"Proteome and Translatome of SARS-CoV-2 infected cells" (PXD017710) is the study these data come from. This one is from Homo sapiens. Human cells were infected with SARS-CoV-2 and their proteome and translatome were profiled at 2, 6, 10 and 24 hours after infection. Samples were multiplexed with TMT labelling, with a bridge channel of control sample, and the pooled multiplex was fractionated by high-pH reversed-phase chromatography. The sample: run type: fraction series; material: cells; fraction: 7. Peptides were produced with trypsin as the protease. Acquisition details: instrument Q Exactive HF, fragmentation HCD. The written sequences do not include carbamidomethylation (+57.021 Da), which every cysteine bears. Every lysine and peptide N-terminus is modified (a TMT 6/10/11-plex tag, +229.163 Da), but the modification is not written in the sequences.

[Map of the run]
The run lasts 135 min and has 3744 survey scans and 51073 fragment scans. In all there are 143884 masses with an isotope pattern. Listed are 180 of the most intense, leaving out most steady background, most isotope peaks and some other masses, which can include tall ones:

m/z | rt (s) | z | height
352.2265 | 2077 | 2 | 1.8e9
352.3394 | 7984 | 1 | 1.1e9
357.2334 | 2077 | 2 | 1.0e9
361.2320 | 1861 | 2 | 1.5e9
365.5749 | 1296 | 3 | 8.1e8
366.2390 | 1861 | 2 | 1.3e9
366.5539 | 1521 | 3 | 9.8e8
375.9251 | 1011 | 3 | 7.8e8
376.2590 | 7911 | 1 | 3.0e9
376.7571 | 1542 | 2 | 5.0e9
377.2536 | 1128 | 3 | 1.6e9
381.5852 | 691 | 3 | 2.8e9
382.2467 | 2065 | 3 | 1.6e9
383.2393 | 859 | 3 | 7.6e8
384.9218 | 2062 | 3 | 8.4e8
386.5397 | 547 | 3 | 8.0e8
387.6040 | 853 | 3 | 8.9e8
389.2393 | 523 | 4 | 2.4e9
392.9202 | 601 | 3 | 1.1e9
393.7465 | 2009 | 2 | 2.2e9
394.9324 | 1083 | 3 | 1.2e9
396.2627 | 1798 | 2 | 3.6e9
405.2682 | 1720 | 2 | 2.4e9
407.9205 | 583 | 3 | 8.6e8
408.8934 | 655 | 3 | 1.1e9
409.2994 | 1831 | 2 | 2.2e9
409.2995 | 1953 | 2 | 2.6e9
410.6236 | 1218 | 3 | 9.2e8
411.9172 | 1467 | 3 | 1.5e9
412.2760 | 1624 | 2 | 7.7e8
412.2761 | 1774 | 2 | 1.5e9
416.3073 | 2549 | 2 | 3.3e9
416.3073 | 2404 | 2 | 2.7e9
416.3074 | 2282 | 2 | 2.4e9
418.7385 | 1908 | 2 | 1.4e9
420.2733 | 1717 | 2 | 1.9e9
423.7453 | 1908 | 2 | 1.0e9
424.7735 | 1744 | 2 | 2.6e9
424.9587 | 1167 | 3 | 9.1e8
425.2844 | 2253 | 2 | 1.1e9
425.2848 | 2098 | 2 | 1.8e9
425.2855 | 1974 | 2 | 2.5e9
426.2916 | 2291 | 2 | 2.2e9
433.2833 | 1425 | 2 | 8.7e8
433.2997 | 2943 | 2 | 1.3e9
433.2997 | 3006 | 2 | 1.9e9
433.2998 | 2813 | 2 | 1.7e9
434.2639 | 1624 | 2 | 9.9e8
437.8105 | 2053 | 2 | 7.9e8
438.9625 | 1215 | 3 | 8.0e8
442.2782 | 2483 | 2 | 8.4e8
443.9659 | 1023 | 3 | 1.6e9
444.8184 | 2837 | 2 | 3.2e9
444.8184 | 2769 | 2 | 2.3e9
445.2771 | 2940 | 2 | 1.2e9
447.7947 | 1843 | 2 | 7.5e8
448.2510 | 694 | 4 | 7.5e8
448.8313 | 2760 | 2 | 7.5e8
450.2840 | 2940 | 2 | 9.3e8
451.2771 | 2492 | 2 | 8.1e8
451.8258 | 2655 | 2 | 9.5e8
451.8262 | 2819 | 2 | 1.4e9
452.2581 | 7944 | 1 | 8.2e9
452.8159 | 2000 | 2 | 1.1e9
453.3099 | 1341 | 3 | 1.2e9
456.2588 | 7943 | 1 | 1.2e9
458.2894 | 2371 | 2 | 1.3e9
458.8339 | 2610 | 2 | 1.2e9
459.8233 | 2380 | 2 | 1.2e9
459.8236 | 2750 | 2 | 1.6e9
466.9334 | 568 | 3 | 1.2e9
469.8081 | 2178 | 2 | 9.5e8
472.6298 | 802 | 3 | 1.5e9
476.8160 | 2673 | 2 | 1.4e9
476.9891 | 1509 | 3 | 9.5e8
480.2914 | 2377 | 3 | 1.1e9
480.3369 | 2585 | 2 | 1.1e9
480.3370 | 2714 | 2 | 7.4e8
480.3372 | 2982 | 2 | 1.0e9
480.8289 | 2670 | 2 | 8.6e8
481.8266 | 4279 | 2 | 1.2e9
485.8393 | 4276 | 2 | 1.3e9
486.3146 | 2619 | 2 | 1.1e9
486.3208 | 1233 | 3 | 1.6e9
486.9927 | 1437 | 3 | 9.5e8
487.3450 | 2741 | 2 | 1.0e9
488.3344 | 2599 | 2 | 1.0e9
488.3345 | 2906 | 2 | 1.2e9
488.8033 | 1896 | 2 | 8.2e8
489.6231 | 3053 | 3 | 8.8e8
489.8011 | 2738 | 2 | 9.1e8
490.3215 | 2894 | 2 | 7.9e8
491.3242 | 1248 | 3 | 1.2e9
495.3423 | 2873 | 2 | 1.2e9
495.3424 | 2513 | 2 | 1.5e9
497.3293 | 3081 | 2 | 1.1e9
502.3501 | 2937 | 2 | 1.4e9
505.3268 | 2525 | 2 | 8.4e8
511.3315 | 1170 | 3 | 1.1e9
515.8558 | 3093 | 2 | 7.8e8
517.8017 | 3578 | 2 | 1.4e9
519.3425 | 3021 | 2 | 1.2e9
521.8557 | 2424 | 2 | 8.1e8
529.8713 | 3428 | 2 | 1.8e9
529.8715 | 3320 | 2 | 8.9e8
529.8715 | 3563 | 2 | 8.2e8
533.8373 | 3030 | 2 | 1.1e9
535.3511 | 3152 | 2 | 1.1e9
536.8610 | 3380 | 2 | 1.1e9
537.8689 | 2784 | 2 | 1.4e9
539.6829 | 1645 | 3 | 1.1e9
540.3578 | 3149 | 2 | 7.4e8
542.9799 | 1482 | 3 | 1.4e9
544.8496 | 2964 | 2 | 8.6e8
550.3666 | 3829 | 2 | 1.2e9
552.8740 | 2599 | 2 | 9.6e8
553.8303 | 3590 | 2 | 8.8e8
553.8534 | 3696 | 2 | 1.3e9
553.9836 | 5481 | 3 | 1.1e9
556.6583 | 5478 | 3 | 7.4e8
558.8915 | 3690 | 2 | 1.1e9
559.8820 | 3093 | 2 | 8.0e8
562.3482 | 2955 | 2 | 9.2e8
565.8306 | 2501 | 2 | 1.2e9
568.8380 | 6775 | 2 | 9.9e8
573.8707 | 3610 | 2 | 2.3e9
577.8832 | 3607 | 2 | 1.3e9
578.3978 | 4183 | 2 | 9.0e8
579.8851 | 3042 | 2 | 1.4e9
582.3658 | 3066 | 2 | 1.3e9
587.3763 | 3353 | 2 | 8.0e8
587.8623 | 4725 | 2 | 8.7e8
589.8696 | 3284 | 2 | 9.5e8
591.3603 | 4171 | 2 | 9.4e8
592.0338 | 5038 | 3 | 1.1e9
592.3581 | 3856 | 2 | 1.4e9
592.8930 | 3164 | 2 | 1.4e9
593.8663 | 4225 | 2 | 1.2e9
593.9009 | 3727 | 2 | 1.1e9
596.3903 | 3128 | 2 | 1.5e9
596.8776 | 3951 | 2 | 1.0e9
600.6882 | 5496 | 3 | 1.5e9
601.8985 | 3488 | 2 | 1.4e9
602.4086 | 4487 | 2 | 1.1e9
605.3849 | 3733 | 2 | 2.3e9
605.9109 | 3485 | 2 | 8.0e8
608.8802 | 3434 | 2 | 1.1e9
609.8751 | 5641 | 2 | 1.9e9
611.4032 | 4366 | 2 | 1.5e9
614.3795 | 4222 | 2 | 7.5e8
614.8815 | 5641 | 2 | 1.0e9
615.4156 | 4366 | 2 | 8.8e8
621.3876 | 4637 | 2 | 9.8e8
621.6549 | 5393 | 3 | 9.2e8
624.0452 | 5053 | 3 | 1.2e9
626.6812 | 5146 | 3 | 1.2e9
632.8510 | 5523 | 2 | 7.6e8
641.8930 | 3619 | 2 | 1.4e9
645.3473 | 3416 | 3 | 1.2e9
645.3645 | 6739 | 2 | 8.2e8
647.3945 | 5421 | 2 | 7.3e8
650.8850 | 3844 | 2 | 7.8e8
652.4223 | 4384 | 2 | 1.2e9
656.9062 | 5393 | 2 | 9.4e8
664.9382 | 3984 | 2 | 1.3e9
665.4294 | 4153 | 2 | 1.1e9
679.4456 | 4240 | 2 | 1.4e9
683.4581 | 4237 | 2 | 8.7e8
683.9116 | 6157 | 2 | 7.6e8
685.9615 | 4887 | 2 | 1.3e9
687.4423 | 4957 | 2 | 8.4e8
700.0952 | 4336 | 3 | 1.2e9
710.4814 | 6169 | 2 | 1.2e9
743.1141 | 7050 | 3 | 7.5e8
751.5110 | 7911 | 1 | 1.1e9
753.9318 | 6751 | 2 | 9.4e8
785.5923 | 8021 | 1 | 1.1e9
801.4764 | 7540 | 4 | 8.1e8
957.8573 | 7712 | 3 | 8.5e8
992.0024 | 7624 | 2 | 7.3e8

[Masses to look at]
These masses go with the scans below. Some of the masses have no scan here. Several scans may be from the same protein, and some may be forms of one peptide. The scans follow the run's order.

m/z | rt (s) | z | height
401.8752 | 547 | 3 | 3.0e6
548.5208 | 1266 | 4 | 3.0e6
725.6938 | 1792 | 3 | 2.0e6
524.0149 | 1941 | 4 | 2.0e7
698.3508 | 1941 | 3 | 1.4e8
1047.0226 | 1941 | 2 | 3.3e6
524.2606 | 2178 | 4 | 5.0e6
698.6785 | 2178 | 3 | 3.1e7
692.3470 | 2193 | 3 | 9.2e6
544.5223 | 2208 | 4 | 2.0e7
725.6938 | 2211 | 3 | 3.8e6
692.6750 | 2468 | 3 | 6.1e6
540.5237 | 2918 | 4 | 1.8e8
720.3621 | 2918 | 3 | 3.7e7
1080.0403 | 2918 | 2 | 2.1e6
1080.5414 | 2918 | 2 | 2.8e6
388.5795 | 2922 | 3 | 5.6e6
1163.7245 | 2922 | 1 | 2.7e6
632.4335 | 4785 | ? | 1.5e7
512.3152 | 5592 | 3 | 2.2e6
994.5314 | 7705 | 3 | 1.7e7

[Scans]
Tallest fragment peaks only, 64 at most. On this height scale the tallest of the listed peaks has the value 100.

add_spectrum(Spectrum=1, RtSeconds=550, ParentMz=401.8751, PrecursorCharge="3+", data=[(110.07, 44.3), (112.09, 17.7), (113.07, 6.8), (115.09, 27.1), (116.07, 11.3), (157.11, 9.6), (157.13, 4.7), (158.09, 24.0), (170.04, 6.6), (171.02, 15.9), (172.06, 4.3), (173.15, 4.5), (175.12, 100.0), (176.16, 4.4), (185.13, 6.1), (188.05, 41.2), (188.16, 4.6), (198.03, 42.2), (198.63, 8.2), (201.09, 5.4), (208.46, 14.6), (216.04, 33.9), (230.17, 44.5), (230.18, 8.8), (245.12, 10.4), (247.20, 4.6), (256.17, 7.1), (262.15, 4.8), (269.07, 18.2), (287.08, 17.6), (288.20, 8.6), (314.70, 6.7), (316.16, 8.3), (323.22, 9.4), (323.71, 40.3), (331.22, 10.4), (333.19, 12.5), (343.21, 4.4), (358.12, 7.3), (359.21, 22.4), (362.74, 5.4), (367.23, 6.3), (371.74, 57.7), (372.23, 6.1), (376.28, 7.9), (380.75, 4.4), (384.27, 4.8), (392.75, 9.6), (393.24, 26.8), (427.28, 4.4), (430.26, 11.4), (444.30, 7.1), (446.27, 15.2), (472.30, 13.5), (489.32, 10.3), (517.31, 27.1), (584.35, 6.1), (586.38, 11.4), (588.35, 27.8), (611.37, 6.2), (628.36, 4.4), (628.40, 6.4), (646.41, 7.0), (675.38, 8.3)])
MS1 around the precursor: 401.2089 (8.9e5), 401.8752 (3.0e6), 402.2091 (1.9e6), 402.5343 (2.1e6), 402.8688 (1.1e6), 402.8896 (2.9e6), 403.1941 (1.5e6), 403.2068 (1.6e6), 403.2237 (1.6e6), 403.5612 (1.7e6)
Labelled peaks: -
Top candidate: no confident match

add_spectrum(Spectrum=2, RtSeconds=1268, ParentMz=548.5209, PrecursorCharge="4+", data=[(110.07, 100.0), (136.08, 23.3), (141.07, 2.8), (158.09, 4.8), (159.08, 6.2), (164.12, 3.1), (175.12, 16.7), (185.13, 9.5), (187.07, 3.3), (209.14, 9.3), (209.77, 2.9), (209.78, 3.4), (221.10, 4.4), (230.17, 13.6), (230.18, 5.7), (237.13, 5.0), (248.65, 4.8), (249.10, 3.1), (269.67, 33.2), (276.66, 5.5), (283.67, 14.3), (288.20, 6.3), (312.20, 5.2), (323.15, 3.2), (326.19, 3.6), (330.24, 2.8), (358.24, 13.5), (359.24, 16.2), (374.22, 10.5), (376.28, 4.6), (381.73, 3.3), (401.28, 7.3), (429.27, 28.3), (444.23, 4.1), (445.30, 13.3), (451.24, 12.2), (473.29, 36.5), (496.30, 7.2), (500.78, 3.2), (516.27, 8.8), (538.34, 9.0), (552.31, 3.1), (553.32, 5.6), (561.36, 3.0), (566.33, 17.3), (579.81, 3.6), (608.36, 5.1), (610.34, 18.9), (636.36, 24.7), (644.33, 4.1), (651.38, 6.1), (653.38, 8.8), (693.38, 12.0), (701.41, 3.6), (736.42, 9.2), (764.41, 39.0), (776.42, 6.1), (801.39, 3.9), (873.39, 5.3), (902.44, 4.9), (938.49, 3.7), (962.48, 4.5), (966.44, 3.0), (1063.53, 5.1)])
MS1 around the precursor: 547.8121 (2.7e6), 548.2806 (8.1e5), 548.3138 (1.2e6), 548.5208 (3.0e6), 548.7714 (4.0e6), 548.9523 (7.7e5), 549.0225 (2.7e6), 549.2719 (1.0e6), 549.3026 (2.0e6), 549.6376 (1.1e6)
Labelled peaks: 175.12 = y1 | 288.20 = y2 | 359.24 = y3 | 496.30 = y4 | 248.65 = y4 2+ | 553.32 = y5 | 610.34 = y6 | 374.22 = b2 | 473.29 = b3 | 636.36 = b4 | 764.41 = b5 | 451.24 = b6 2+ | 500.78 = b7 2+ | 579.81 = b9 2+ | 644.33 = b10 2+ | 158.09 = y1-NH3 | 693.38 = y7-CH4SO | 445.30 = a3 | 608.36 = a4 | 736.42 = a5 | 141.07 = int TG-H2O | 159.08 = int TG | 185.13 = int AI | 187.07 = int GE | 209.14 = int HV-CO | 237.13 = int HV | 323.15 = int GGHA | 110.07 = imm H | 136.08 = imm Y | 230.17 = cleaved tag
Top candidate: SGVYQHVTGEM[Oxidation]M[Oxidation]GGHAIR
Reliability: secure
Source protein: Cathepsin B (CTSB, P07858)

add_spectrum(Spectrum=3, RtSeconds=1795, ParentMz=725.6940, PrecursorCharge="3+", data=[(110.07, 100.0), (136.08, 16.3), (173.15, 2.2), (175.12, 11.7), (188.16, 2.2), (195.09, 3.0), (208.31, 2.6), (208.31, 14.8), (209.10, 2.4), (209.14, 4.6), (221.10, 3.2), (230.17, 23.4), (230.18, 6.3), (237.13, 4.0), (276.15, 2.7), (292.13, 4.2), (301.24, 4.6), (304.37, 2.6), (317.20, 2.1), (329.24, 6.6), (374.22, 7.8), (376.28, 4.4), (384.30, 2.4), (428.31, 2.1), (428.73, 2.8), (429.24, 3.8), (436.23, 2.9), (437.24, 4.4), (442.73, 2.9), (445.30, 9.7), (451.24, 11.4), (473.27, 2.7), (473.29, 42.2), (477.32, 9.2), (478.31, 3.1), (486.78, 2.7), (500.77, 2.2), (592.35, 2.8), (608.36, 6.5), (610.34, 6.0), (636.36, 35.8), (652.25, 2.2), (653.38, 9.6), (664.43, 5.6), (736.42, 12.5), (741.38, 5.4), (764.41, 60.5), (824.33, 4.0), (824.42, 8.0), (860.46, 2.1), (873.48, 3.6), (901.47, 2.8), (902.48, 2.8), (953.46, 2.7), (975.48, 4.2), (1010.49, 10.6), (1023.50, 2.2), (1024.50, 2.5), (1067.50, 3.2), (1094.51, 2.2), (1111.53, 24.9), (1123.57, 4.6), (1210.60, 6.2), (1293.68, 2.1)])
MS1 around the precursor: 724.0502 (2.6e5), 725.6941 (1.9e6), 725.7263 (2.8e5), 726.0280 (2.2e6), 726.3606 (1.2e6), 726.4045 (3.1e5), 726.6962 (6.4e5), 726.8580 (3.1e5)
Against scan 2, the neutral mass is about 15.99 Da lighter. The peaks in common include that scan's b2, b3, b4, b5, b6 2+, b7 2+, y1 and y6.
Labelled peaks: 175.12 = y1 | 610.34 = y6 | 741.38 = y7 | 317.20 = b1 | 374.22 = b2 | 473.29 = b3 | 636.36 = b4 | 764.41 = b5 | 901.47 = b6 | 451.24 = b6 2+ | 500.77 = b7 2+ | 824.42 = y8-CH4SO | 953.46 = y9-CH4SO | 1010.49 = y10-CH4SO | 1111.53 = y11-CH4SO | 1210.60 = y12-CH4SO | 442.73 = b6-NH3 2+ | 445.30 = a3 | 608.36 = a4 | 736.42 = a5 | 873.48 = a6 | 195.09 = int GH | 209.10 = int HA | 209.14 = int HV-CO | 237.13 = int HV | 292.13 = int YQ | 110.07 = imm H | 136.08 = imm Y | 230.17 = cleaved tag | 902.48 = b6 iso1
Top candidate: SGVYQHVTGEM[Oxidation]MGGHAIR
Reliability: probable
Source protein: Cathepsin B (CTSB, P07858)

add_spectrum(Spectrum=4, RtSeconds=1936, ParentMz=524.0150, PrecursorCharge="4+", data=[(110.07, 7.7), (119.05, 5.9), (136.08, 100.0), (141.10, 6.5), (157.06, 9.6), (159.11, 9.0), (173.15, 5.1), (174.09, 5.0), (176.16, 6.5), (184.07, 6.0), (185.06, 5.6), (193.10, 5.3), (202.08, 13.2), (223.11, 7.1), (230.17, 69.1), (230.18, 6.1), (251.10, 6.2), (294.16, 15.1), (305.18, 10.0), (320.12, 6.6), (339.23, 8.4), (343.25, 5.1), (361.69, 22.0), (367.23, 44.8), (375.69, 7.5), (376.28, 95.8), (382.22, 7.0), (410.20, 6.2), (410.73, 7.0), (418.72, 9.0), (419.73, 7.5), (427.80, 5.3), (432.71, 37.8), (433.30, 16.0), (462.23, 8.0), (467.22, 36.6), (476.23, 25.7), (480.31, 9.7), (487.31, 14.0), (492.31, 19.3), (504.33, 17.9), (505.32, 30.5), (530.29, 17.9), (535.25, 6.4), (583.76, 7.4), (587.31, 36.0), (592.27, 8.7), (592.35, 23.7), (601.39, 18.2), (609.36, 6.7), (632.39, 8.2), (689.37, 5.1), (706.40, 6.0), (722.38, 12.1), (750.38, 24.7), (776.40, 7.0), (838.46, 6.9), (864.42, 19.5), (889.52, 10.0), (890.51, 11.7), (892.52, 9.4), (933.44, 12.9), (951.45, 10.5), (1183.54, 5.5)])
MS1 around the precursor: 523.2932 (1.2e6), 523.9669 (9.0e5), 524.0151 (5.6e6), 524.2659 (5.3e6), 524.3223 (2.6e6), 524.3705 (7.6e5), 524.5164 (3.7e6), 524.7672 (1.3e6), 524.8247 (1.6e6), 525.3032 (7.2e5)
Labelled peaks: 376.28 = y1 | 505.32 = y2 | 592.35 = y3 | 706.40 = y4 | 367.23 = b1 | 530.29 = b2 | 587.31 = b3 | 294.16 = b3 2+ | 750.38 = b4 | 375.69 = b4 2+ | 864.42 = b5 | 432.71 = b5 2+ | 951.45 = b6 | 476.23 = b6 2+ | 487.31 = y2-H2O | 689.37 = y4-NH3 | 776.40 = y5-NH3 | 933.44 = b6-H2O | 467.22 = b6-H2O 2+ | 1183.54 = b8-H2O | 592.27 = b8-H2O 2+ | 339.23 = a1 | 722.38 = a4 | 174.09 = int NS-CO | 184.07 = int NS-H2O | 202.08 = int NS | 223.11 = int SY-CO | 251.10 = int SY | 110.07 = imm H | 136.08 = imm Y | 230.17 = cleaved tag
Top candidate: HYGYNSYSVSNSEK
Reliability: secure
Source protein: Cathepsin B (CTSB, P07858)

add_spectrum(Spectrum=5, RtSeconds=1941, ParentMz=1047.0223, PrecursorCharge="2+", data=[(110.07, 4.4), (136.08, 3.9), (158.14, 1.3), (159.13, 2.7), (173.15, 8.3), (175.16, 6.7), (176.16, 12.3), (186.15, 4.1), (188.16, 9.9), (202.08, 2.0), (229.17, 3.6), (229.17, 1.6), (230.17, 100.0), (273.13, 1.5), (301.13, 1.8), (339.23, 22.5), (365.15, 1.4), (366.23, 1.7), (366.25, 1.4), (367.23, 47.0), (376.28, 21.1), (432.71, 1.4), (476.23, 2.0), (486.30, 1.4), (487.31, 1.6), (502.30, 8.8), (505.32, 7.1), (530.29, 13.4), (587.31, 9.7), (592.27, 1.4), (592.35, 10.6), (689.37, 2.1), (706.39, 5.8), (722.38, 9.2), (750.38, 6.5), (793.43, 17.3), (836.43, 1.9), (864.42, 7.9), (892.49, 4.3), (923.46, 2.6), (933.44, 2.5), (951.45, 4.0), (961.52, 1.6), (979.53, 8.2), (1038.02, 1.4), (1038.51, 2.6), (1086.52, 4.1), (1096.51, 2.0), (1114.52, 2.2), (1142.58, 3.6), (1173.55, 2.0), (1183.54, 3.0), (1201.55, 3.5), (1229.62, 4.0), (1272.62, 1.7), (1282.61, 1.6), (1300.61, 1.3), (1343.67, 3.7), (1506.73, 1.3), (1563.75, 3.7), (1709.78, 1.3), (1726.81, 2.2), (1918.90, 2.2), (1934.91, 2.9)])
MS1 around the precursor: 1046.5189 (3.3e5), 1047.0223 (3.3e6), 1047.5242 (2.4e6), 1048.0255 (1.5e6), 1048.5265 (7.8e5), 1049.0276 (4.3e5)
Same neutral mass as scan 4, at another charge and at about the same time. Shared peaks include scan 4's b3, b4, b5, b6, y1, y2, y3 and y4.
Labelled peaks: 376.28 = y1 | 505.32 = y2 | 592.35 = y3 | 706.39 = y4 | 793.43 = y5 | 892.49 = y6 | 979.53 = y7 | 1142.58 = y8 | 1229.62 = y9 | 1343.67 = y10 | 1506.73 = y11 | 1563.75 = y12 | 1726.81 = y13 | 367.23 = b1 | 530.29 = b2 | 587.31 = b3 | 750.38 = b4 | 864.42 = b5 | 951.45 = b6 | 1114.52 = b7 | 1201.55 = b8 | 1300.61 = b9 | 487.31 = y2-H2O | 689.37 = y4-NH3 | 961.52 = y7-H2O | 1709.78 = y13-NH3 | 933.44 = b6-H2O | 1096.51 = b7-H2O | 1183.54 = b8-H2O | 592.27 = b8-H2O 2+ | 1282.61 = b9-H2O | 339.23 = a1 | 502.30 = a2 | 722.38 = a4 | 836.43 = a5 | 923.46 = a6 | 1086.52 = a7 | 1173.55 = a8 | 1272.62 = a9 | 1038.02 = precursor-H2O 2+ | 1038.51 = precursor-NH3 2+ | 202.08 = int NS | 365.15 = int YNS | 110.07 = imm H | 136.08 = imm Y | 230.17 = cleaved tag
Top candidate: HYGYNSYSVSNSEK
Reliability: secure
Source protein: Cathepsin B (CTSB, P07858)

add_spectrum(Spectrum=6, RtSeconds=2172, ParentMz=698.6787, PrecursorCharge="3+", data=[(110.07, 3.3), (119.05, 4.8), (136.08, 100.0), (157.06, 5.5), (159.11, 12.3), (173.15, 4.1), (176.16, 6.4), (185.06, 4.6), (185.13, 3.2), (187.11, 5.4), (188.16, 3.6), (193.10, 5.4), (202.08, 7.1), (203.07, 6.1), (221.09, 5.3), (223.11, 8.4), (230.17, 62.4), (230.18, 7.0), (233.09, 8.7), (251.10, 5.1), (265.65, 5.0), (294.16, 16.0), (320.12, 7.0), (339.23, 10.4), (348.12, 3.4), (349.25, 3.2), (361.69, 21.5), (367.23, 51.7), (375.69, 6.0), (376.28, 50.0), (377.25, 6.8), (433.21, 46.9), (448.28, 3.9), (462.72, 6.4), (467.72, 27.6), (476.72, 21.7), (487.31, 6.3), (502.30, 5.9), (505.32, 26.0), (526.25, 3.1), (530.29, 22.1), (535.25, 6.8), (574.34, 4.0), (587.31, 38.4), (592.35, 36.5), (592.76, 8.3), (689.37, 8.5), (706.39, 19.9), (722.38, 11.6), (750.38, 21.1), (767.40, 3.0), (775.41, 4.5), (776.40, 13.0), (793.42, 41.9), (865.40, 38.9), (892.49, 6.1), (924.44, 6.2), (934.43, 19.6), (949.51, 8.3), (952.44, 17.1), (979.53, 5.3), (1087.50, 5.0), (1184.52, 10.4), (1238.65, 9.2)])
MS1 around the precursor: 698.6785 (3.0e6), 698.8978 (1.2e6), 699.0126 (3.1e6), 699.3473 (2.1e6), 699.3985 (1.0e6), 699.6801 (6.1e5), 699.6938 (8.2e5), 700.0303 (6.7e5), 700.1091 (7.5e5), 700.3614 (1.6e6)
Relative to scan 4, the neutral mass is about 0.98 Da heavier. Recurring here: that scan's b3, b3 2+, b4, b4 2+, y1, y2, y3 and y4. Moved by the same mass, divided by the ion's charge: scan 4's b5 to 865.40, b5 2+ to 433.21, b6 to 952.44, b6 2+ to 476.72.
Labelled peaks: 376.28 = y1 | 505.32 = y2 | 592.35 = y3 | 706.39 = y4 | 793.42 = y5 | 892.49 = y6 | 979.53 = y7 | 367.23 = b1 | 530.29 = b2 | 265.65 = b2 2+ | 587.31 = b3 | 294.16 = b3 2+ | 750.38 = b4 | 375.69 = b4 2+ | 865.40 = b5 | 433.21 = b5 2+ | 952.44 = b6 | 476.72 = b6 2+ | 487.31 = y2-H2O | 574.34 = y3-H2O | 689.37 = y4-NH3 | 775.41 = y5-H2O | 776.40 = y5-NH3 | 934.43 = b6-H2O | 467.72 = b6-H2O 2+ | 1184.52 = b8-H2O | 592.76 = b8-H2O 2+ | 339.23 = a1 | 502.30 = a2 | 722.38 = a4 | 924.44 = a6 | 159.11 = int SV-CO | 185.06 = int N[Deamidated]S-H2O | 187.11 = int SV | 193.10 = int YG-CO | 202.08 = int SN | 203.07 = int N[Deamidated]S | 221.09 = int YG | 223.11 = int SY-CO | 233.09 = int SY-H2O | 251.10 = int SY | 110.07 = imm H | 136.08 = imm Y | 230.17 = cleaved tag
Top candidate: HYGYN[Deamidated]SYSVSNSEK
Reliability: secure
Source protein: Cathepsin B (CTSB, P07858)

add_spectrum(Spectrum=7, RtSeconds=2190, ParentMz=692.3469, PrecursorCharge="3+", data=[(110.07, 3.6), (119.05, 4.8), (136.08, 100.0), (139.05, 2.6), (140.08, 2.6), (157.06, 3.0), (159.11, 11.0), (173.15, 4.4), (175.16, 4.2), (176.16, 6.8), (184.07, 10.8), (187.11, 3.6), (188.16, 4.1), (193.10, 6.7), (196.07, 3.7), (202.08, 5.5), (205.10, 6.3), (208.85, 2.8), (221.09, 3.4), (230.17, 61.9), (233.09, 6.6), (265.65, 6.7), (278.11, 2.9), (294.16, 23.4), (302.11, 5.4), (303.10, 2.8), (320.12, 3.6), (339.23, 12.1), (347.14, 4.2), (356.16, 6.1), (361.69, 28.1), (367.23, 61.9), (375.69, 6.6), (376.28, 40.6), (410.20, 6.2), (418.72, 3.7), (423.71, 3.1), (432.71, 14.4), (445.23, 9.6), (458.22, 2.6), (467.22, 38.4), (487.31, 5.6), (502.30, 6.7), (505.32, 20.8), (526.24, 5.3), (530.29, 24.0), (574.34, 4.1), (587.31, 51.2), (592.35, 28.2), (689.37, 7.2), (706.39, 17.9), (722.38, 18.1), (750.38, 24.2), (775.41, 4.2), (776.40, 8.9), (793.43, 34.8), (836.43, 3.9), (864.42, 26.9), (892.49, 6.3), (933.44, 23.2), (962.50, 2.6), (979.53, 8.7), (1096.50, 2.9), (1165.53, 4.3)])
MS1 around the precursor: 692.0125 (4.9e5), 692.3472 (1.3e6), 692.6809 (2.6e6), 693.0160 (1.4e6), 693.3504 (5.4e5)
Compared with scan 5, this peptide measures about 18.01 Da lighter. Recurring here: that scan's b5, y1, y2, y3, y4, y5, y6 and y7. Shifted by that mass: that scan's b6 to 933.44, b7 to 1096.50.
Labelled peaks: 376.28 = y1 | 505.32 = y2 | 592.35 = y3 | 706.39 = y4 | 793.43 = y5 | 892.49 = y6 | 979.53 = y7 | 367.23 = b1 | 530.29 = b2 | 265.65 = b2 2+ | 587.31 = b3 | 294.16 = b3 2+ | 750.38 = b4 | 375.69 = b4 2+ | 864.42 = b5 | 432.71 = b5 2+ | 933.44 = b6 | 467.22 = b6 2+ | 1096.50 = b7 | 487.31 = y2-H2O | 574.34 = y3-H2O | 689.37 = y4-NH3 | 775.41 = y5-H2O | 776.40 = y5-NH3 | 962.50 = y7-NH3 | 423.71 = b5-H2O 2+ | 458.22 = b6-H2O 2+ | 1165.53 = b8-H2O | 339.23 = a1 | 502.30 = a2 | 722.38 = a4 | 836.43 = a5 | 159.11 = int SV-CO | 184.07 = int NS[Dehydrated] | 187.11 = int SV | 193.10 = int YG-CO | 202.08 = int SN | 205.10 = int S[Dehydrated]Y-CO | 221.09 = int YG | 233.09 = int S[Dehydrated]Y | 278.11 = int YN | 302.11 = int S[Dehydrated]YS-H2O | 320.12 = int S[Dehydrated]YS | 347.14 = int YNS[Dehydrated] | 110.07 = imm H | 136.08 = imm Y | 230.17 = cleaved tag
Top candidate: HYGYNS[Dehydrated]YSVSNSEK
Reliability: probable
Source protein: Cathepsin B (CTSB, P07858)

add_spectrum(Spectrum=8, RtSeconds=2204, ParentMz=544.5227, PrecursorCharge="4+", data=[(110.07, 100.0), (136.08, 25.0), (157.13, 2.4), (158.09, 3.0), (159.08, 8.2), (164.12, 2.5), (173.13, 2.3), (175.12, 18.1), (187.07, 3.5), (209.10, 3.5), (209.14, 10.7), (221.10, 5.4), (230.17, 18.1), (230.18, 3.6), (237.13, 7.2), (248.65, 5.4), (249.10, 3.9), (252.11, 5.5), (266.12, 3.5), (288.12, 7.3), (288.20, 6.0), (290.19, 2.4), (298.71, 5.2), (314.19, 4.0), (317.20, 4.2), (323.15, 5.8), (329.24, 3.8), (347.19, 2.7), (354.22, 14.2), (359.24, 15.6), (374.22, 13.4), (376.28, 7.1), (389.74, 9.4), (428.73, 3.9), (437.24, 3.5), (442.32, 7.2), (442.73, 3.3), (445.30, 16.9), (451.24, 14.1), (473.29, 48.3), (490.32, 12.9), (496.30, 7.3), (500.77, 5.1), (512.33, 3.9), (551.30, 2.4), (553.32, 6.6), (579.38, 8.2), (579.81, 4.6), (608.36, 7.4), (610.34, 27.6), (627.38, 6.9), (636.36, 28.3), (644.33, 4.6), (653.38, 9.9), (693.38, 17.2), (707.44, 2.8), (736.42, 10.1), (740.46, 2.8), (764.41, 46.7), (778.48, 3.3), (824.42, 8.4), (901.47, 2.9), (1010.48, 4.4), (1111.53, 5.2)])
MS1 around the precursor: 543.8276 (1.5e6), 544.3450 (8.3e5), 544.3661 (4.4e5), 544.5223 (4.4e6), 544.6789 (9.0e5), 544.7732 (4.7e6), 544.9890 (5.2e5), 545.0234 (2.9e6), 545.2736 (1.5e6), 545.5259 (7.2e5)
Same neutral mass as scan 3, at another charge, but 7 min later. The peaks in common include that scan's b3, b4, b5, b6, b6 2+, b7 2+, y1 and y6.
Labelled peaks: 175.12 = y1 | 288.20 = y2 | 359.24 = y3 | 496.30 = y4 | 248.65 = y4 2+ | 553.32 = y5 | 610.34 = y6 | 317.20 = b1 | 374.22 = b2 | 473.29 = b3 | 636.36 = b4 | 764.41 = b5 | 901.47 = b6 | 451.24 = b6 2+ | 500.77 = b7 2+ | 551.30 = b8 2+ | 579.81 = b9 2+ | 644.33 = b10 2+ | 158.09 = y1-NH3 | 824.42 = y8-CH4SO | 1010.48 = y10-CH4SO | 1111.53 = y11-CH4SO | 442.73 = b6-NH3 2+ | 445.30 = a3 | 608.36 = a4 | 736.42 = a5 | 159.08 = int TG | 187.07 = int GE | 209.10 = int HA | 209.14 = int HV-CO | 237.13 = int HV | 252.11 = int GGH | 266.12 = int QH | 288.12 = int TGE | 323.15 = int GGHA | 110.07 = imm H | 136.08 = imm Y | 230.17 = cleaved tag
Top candidate: SGVYQHVTGEM[Oxidation]MGGHAIR
Reliability: uncertain
Close rivals: SGVYQHVTGEMM[Oxidation]GGHAIR, uncertain
The peaks do not settle the modification site.
Source protein: Cathepsin B (CTSB, P07858)

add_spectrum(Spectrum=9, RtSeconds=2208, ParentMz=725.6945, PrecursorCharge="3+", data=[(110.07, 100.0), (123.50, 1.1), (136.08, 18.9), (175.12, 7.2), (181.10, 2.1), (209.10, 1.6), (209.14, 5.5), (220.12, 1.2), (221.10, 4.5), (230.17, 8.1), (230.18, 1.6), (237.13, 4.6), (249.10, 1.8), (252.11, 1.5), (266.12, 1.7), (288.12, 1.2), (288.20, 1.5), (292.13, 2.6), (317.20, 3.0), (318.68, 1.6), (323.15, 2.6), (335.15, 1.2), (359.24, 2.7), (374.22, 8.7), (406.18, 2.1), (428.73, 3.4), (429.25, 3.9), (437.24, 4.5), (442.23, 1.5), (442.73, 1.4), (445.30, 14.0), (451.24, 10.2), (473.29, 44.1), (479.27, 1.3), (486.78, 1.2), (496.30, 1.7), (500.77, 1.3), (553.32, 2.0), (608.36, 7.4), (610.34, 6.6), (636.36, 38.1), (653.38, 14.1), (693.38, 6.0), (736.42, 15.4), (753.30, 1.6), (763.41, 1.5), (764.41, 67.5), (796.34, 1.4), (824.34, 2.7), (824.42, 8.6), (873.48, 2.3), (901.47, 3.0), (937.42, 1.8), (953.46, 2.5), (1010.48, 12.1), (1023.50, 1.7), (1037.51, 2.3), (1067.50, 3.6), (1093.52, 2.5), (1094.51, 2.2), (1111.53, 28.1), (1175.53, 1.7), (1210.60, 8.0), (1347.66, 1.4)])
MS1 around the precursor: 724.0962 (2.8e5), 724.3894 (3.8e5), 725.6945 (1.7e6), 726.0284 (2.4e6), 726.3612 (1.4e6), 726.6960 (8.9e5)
Same precursor as scan 3, but 7 min later. The peaks in common include that scan's b3, b4, b5, b6, b6 2+, b7 2+, y1 and y6.
Labelled peaks: 175.12 = y1 | 288.20 = y2 | 359.24 = y3 | 496.30 = y4 | 553.32 = y5 | 610.34 = y6 | 1175.53 = y11 | 317.20 = b1 | 374.22 = b2 | 473.29 = b3 | 636.36 = b4 | 764.41 = b5 | 901.47 = b6 | 451.24 = b6 2+ | 500.77 = b7 2+ | 479.27 = y4-NH3 | 824.42 = y8-CH4SO | 953.46 = y9-CH4SO | 1010.48 = y10-CH4SO | 1111.53 = y11-CH4SO | 1210.60 = y12-CH4SO | 1347.66 = y13-CH4SO | 442.23 = b6-H2O 2+ | 442.73 = b6-NH3 2+ | 445.30 = a3 | 608.36 = a4 | 736.42 = a5 | 873.48 = a6 | 209.10 = int HA | 209.14 = int HV-CO | 237.13 = int HV | 252.11 = int GGH | 266.12 = int QH | 288.12 = int TGE | 292.13 = int YQ | 323.15 = int GGHA | 110.07 = imm H | 136.08 = imm Y | 230.17 = cleaved tag
Top candidate: SGVYQHVTGEM[Oxidation]MGGHAIR
Reliability: uncertain
Close rivals: SGVYQHVTGEMM[Oxidation]GGHAIR, uncertain
The peaks do not settle the modification site.
Source protein: Cathepsin B (CTSB, P07858)

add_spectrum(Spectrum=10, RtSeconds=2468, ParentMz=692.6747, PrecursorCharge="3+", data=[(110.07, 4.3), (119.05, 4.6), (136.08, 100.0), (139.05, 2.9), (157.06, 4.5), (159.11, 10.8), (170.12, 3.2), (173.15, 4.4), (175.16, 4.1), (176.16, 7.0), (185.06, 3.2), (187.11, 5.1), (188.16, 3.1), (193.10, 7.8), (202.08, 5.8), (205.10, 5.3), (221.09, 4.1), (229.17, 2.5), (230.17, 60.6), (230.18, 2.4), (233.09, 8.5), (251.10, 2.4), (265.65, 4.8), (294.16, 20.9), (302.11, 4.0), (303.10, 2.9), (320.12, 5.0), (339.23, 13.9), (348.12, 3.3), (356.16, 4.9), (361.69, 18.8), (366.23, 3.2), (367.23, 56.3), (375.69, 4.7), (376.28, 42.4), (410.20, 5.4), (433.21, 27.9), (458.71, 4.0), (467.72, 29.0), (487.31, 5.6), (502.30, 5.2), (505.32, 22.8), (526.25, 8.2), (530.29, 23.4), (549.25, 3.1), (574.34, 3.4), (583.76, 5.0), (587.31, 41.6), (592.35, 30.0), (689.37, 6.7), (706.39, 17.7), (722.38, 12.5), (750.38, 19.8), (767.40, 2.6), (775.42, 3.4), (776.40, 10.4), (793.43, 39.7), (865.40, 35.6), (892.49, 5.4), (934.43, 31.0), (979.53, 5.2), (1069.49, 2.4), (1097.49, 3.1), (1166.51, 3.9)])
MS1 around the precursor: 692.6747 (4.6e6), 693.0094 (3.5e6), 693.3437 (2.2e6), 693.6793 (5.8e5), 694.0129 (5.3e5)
Against scan 5, this peptide measures about 17.03 Da lighter. Recurring here: scan 5's b4, y1, y2, y3, y4, y5, y6 and y7. Moved by the same mass: that scan's b6 to 934.43, b7 to 1097.49.
Labelled peaks: 376.28 = y1 | 505.32 = y2 | 592.35 = y3 | 706.39 = y4 | 793.43 = y5 | 892.49 = y6 | 979.53 = y7 | 367.23 = b1 | 530.29 = b2 | 265.65 = b2 2+ | 587.31 = b3 | 294.16 = b3 2+ | 750.38 = b4 | 375.69 = b4 2+ | 934.43 = b6 | 467.72 = b6 2+ | 1097.49 = b7 | 549.25 = b7 2+ | 487.31 = y2-H2O | 574.34 = y3-H2O | 689.37 = y4-NH3 | 775.42 = y5-H2O | 776.40 = y5-NH3 | 458.71 = b6-H2O 2+ | 1166.51 = b8-H2O | 583.76 = b8-H2O 2+ | 339.23 = a1 | 502.30 = a2 | 722.38 = a4 | 1069.49 = a7 | 157.06 = int N[Ammonia-loss]S-CO | 159.11 = int SV-CO | 185.06 = int N[Ammonia-loss]S | 187.11 = int SV | 193.10 = int YG-CO | 202.08 = int SN | 221.09 = int YG | 233.09 = int SY-H2O | 251.10 = int SY | 348.12 = int YN[Ammonia-loss]S | 110.07 = imm H | 136.08 = imm Y | 230.17 = cleaved tag
Top candidate: HYGYN[Ammonia-loss]SYSVSNSEK
Reliability: favoured
Source protein: Cathepsin B (CTSB, P07858), if the peptide is right

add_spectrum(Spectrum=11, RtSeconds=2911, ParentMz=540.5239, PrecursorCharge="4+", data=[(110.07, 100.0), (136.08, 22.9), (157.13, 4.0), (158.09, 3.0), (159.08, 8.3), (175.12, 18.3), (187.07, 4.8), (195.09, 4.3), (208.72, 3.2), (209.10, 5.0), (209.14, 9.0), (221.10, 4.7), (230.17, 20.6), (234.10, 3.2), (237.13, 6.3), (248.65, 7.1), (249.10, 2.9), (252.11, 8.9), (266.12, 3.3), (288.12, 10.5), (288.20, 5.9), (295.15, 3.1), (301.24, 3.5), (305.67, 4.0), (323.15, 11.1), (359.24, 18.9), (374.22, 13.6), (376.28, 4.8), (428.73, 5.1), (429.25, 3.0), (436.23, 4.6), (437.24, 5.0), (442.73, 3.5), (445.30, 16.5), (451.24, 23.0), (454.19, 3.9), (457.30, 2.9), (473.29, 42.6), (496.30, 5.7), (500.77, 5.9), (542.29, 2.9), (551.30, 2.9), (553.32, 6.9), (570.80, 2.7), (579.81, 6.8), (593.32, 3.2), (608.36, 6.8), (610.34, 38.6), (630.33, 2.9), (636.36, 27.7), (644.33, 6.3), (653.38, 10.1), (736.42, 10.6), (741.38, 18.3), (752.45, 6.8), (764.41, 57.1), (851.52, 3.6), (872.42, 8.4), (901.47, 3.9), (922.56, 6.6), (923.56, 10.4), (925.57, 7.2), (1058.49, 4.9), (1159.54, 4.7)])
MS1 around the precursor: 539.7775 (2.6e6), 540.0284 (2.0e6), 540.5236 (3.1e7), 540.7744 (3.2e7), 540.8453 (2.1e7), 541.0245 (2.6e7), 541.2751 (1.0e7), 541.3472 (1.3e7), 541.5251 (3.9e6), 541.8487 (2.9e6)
Relative to scan 3, the neutral mass is about 15.99 Da lighter. Shared peaks include scan 3's b4, b5, b6, b6 2+, b7 2+, y1, y6 and y7.
Labelled peaks: 175.12 = y1 | 288.20 = y2 | 359.24 = y3 | 496.30 = y4 | 248.65 = y4 2+ | 553.32 = y5 | 610.34 = y6 | 305.67 = y6 2+ | 741.38 = y7 | 872.42 = y8 | 1058.49 = y10 | 1159.54 = y11 | 374.22 = b2 | 473.29 = b3 | 636.36 = b4 | 764.41 = b5 | 901.47 = b6 | 451.24 = b6 2+ | 500.77 = b7 2+ | 551.30 = b8 2+ | 579.81 = b9 2+ | 644.33 = b10 2+ | 158.09 = y1-NH3 | 593.32 = y6-NH3 | 442.73 = b6-NH3 2+ | 542.29 = b8-H2O 2+ | 570.80 = b9-H2O 2+ | 445.30 = a3 | 608.36 = a4 | 736.42 = a5 | 159.08 = int TG | 187.07 = int GE | 195.09 = int GH | 209.10 = int HA | 209.14 = int HV-CO | 237.13 = int HV | 252.11 = int GGH | 266.12 = int QH | 288.12 = int TGE | 323.15 = int GGHA | 110.07 = imm H | 136.08 = imm Y | 230.17 = cleaved tag
Top candidate: SGVYQHVTGEMMGGHAIR
Reliability: secure
Source protein: Cathepsin B (CTSB, P07858)

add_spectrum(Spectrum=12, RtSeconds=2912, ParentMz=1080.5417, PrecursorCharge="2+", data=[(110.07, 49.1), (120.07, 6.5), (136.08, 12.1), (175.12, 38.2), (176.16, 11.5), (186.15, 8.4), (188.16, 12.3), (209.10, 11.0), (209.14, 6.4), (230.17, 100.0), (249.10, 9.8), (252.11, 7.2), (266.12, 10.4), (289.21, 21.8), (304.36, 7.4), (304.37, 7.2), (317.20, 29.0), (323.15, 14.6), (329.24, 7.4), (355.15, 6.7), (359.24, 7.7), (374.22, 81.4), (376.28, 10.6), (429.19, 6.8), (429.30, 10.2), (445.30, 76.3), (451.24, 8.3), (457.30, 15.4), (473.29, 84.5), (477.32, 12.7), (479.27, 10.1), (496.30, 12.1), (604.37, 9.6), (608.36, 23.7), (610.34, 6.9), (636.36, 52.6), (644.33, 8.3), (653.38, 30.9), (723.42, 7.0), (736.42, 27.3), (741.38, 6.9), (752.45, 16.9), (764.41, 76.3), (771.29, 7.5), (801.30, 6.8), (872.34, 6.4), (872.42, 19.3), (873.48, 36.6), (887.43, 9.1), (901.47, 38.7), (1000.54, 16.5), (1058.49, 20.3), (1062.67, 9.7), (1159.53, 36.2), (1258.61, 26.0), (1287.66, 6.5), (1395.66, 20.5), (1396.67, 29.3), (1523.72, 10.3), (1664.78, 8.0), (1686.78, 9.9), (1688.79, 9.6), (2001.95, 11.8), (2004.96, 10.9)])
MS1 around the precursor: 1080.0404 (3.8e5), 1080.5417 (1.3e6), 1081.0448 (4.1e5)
Labelled peaks: 175.12 = y1 | 359.24 = y3 | 496.30 = y4 | 610.34 = y6 | 741.38 = y7 | 872.42 = y8 | 1058.49 = y10 | 1159.53 = y11 | 1258.61 = y12 | 1395.66 = y13 | 1523.72 = y14 | 1686.78 = y15 | 317.20 = b1 | 374.22 = b2 | 473.29 = b3 | 636.36 = b4 | 764.41 = b5 | 901.47 = b6 | 1000.54 = b7 | 1287.66 = b10 | 644.33 = b10 2+ | 479.27 = y4-NH3 | 289.21 = a1 | 445.30 = a3 | 608.36 = a4 | 736.42 = a5 | 873.48 = a6 | 209.10 = int HA | 252.11 = int GGH | 266.12 = int QH | 323.15 = int GGHA | 429.19 = int YQH | 110.07 = imm H | 136.08 = imm Y | 230.17 = cleaved tag | 1396.67 = y13 iso1
Top candidate: SGVYQHVTGEMMGGHAIR with an M+1 precursor
Reliability: secure
Source protein: Cathepsin B (CTSB, P07858)

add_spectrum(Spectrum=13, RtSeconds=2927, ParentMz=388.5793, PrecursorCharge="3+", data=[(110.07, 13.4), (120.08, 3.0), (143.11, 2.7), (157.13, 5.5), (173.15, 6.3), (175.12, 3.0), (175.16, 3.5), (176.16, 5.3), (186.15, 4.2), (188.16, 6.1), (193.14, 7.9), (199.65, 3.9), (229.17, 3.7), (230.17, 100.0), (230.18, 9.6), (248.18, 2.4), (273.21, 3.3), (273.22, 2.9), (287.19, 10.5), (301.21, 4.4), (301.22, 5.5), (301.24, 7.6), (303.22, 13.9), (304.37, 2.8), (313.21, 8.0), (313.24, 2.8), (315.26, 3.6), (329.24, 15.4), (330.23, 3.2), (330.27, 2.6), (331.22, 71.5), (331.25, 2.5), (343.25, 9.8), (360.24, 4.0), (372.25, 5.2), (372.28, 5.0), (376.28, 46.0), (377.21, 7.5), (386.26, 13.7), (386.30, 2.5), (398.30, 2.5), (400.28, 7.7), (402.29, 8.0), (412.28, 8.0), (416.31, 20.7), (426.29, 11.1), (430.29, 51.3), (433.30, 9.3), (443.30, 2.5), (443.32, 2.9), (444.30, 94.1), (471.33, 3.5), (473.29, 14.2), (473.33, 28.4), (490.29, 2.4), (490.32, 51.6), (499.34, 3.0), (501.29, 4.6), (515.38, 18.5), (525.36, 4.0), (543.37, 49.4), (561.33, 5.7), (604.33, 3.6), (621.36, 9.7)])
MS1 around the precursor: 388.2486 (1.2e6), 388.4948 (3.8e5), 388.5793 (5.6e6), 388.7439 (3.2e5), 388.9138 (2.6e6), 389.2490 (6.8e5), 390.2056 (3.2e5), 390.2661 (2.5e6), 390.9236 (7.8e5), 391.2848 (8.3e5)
Labelled peaks: 376.28 = y1 | 433.30 = y2 | 490.32 = y3 | 331.22 = b1 | 430.29 = b2 | 561.33 = b3 | 473.29 = y3-NH3 | 412.28 = b2-H2O | 303.22 = a1 | 402.29 = a2 | 230.17 = cleaved tag
Top candidate: TVMIGGK
Reliability: secure
Source protein: Glycogen phosphorylase, brain form (PYGB, P11216) (or a close relative)

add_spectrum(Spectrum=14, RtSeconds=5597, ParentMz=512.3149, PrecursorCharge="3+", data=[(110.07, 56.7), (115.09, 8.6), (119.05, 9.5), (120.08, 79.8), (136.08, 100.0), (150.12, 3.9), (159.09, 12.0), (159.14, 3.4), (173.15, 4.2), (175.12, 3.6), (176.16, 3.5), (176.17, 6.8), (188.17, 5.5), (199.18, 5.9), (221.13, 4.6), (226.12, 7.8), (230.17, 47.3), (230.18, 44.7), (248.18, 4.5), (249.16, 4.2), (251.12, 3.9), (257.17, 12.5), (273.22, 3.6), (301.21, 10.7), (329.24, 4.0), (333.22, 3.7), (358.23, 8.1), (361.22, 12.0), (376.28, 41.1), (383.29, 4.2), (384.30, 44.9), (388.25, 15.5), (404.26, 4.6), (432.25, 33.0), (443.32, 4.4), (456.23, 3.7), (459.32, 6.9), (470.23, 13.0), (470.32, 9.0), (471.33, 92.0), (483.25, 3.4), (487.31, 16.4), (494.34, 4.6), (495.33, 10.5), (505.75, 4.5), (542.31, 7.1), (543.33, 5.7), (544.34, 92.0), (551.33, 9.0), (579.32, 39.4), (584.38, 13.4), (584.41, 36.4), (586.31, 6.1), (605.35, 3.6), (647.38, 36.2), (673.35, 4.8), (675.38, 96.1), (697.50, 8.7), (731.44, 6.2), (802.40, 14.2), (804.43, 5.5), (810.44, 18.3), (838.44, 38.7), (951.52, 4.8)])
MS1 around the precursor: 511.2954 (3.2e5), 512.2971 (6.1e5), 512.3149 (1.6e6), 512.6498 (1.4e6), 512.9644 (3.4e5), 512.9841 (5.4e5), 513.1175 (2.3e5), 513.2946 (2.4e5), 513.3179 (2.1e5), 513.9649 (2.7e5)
Labelled peaks: -
Top candidate: unidentified

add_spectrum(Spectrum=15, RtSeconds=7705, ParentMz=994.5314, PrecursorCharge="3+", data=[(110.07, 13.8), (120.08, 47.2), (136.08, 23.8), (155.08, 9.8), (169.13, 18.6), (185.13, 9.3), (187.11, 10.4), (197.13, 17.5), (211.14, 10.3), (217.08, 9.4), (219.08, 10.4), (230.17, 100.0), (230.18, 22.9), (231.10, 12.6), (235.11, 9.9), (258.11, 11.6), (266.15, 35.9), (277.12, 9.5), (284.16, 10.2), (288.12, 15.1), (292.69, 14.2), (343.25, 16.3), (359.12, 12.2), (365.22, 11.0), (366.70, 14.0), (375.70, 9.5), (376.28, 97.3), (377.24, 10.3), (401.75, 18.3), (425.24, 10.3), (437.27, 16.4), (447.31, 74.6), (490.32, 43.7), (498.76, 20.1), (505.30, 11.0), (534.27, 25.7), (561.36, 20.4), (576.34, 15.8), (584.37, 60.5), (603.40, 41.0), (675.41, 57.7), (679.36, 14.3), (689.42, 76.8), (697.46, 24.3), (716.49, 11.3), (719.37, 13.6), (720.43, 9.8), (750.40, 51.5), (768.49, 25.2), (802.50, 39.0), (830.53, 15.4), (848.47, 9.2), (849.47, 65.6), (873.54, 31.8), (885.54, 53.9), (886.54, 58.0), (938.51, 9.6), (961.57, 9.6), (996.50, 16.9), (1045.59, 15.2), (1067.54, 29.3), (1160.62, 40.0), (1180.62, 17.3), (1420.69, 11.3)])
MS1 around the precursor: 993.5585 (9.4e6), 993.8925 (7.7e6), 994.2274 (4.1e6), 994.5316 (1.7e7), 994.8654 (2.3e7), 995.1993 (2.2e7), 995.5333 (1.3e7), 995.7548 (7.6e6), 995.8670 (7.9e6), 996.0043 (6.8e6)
Labelled peaks: 376.28 = y1 | 603.40 = y3 | 716.49 = y4 | 830.53 = y5 | 961.57 = y6 | 343.25 = b1 | 490.32 = b2 | 561.36 = b3 | 689.42 = b4 | 802.50 = b5 | 873.54 = b6 | 1045.59 = b8 | 1160.62 = b9 | 1420.69 = b11 | 359.12 = int AGDD | 120.08 = imm F | 230.17 = cleaved tag
Top candidate: LFAQLAGDDMEVSATELMNILNK
Reliability: secure
Source protein: Calpain small subunit 1 (CAPNS1, P04632)
Probable co-eluting peptide: AQFVPLPVSVSVEFAVAATDCIAK (3+), giving 447.31 = y2 | 576.34 = b3 | 675.41 = b4 | 720.43 = y4 | 885.54 = b6

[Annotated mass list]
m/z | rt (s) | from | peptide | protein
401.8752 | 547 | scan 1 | unassigned | -
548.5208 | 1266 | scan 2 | SGVYQHVTGEM[Oxidation]M[Oxidation]GGHAIR | CTSB
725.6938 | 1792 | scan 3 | SGVYQHVTGEM[Oxidation]MGGHAIR | CTSB
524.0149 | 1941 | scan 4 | HYGYNSYSVSNSEK | CTSB
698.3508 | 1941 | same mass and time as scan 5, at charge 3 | HYGYNSYSVSNSEK | CTSB
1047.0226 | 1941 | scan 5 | HYGYNSYSVSNSEK | CTSB
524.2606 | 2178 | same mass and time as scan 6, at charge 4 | HYGYN[Deamidated]SYSVSNSEK | CTSB
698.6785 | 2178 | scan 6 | HYGYN[Deamidated]SYSVSNSEK | CTSB
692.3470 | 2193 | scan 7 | HYGYNS[Dehydrated]YSVSNSEK | CTSB
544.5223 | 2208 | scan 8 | SGVYQHVTGEM[Oxidation]MGGHAIR (site uncertain) | CTSB
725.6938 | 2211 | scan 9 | SGVYQHVTGEM[Oxidation]MGGHAIR (site uncertain) | CTSB
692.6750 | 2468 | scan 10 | HYGYN[Ammonia-loss]SYSVSNSEK (uncertain) | CTSB, if the peptide is right
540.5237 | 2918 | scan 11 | SGVYQHVTGEMMGGHAIR | CTSB
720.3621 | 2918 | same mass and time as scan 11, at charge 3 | SGVYQHVTGEMMGGHAIR | CTSB
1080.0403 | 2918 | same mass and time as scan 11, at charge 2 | SGVYQHVTGEMMGGHAIR | CTSB
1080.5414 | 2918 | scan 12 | SGVYQHVTGEMMGGHAIR with an M+1 precursor | CTSB
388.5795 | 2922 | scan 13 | TVMIGGK | PYGB (or a close relative)
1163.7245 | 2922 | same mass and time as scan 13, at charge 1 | TVMIGGK | PYGB (or a close relative)
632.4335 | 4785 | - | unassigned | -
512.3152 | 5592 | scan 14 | unassigned | -
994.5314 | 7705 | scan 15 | LFAQLAGDDMEVSATELMNILNK | CAPNS1

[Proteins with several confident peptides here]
- Scans 2, 3, 4, 5, 6, 7, 8, 9, 11 and 12: 2 peptides of Cathepsin B (CTSB, P07858). These scans cover residues 224-237 and 264-281 of its 339 residues. Scan 10 may belong here too.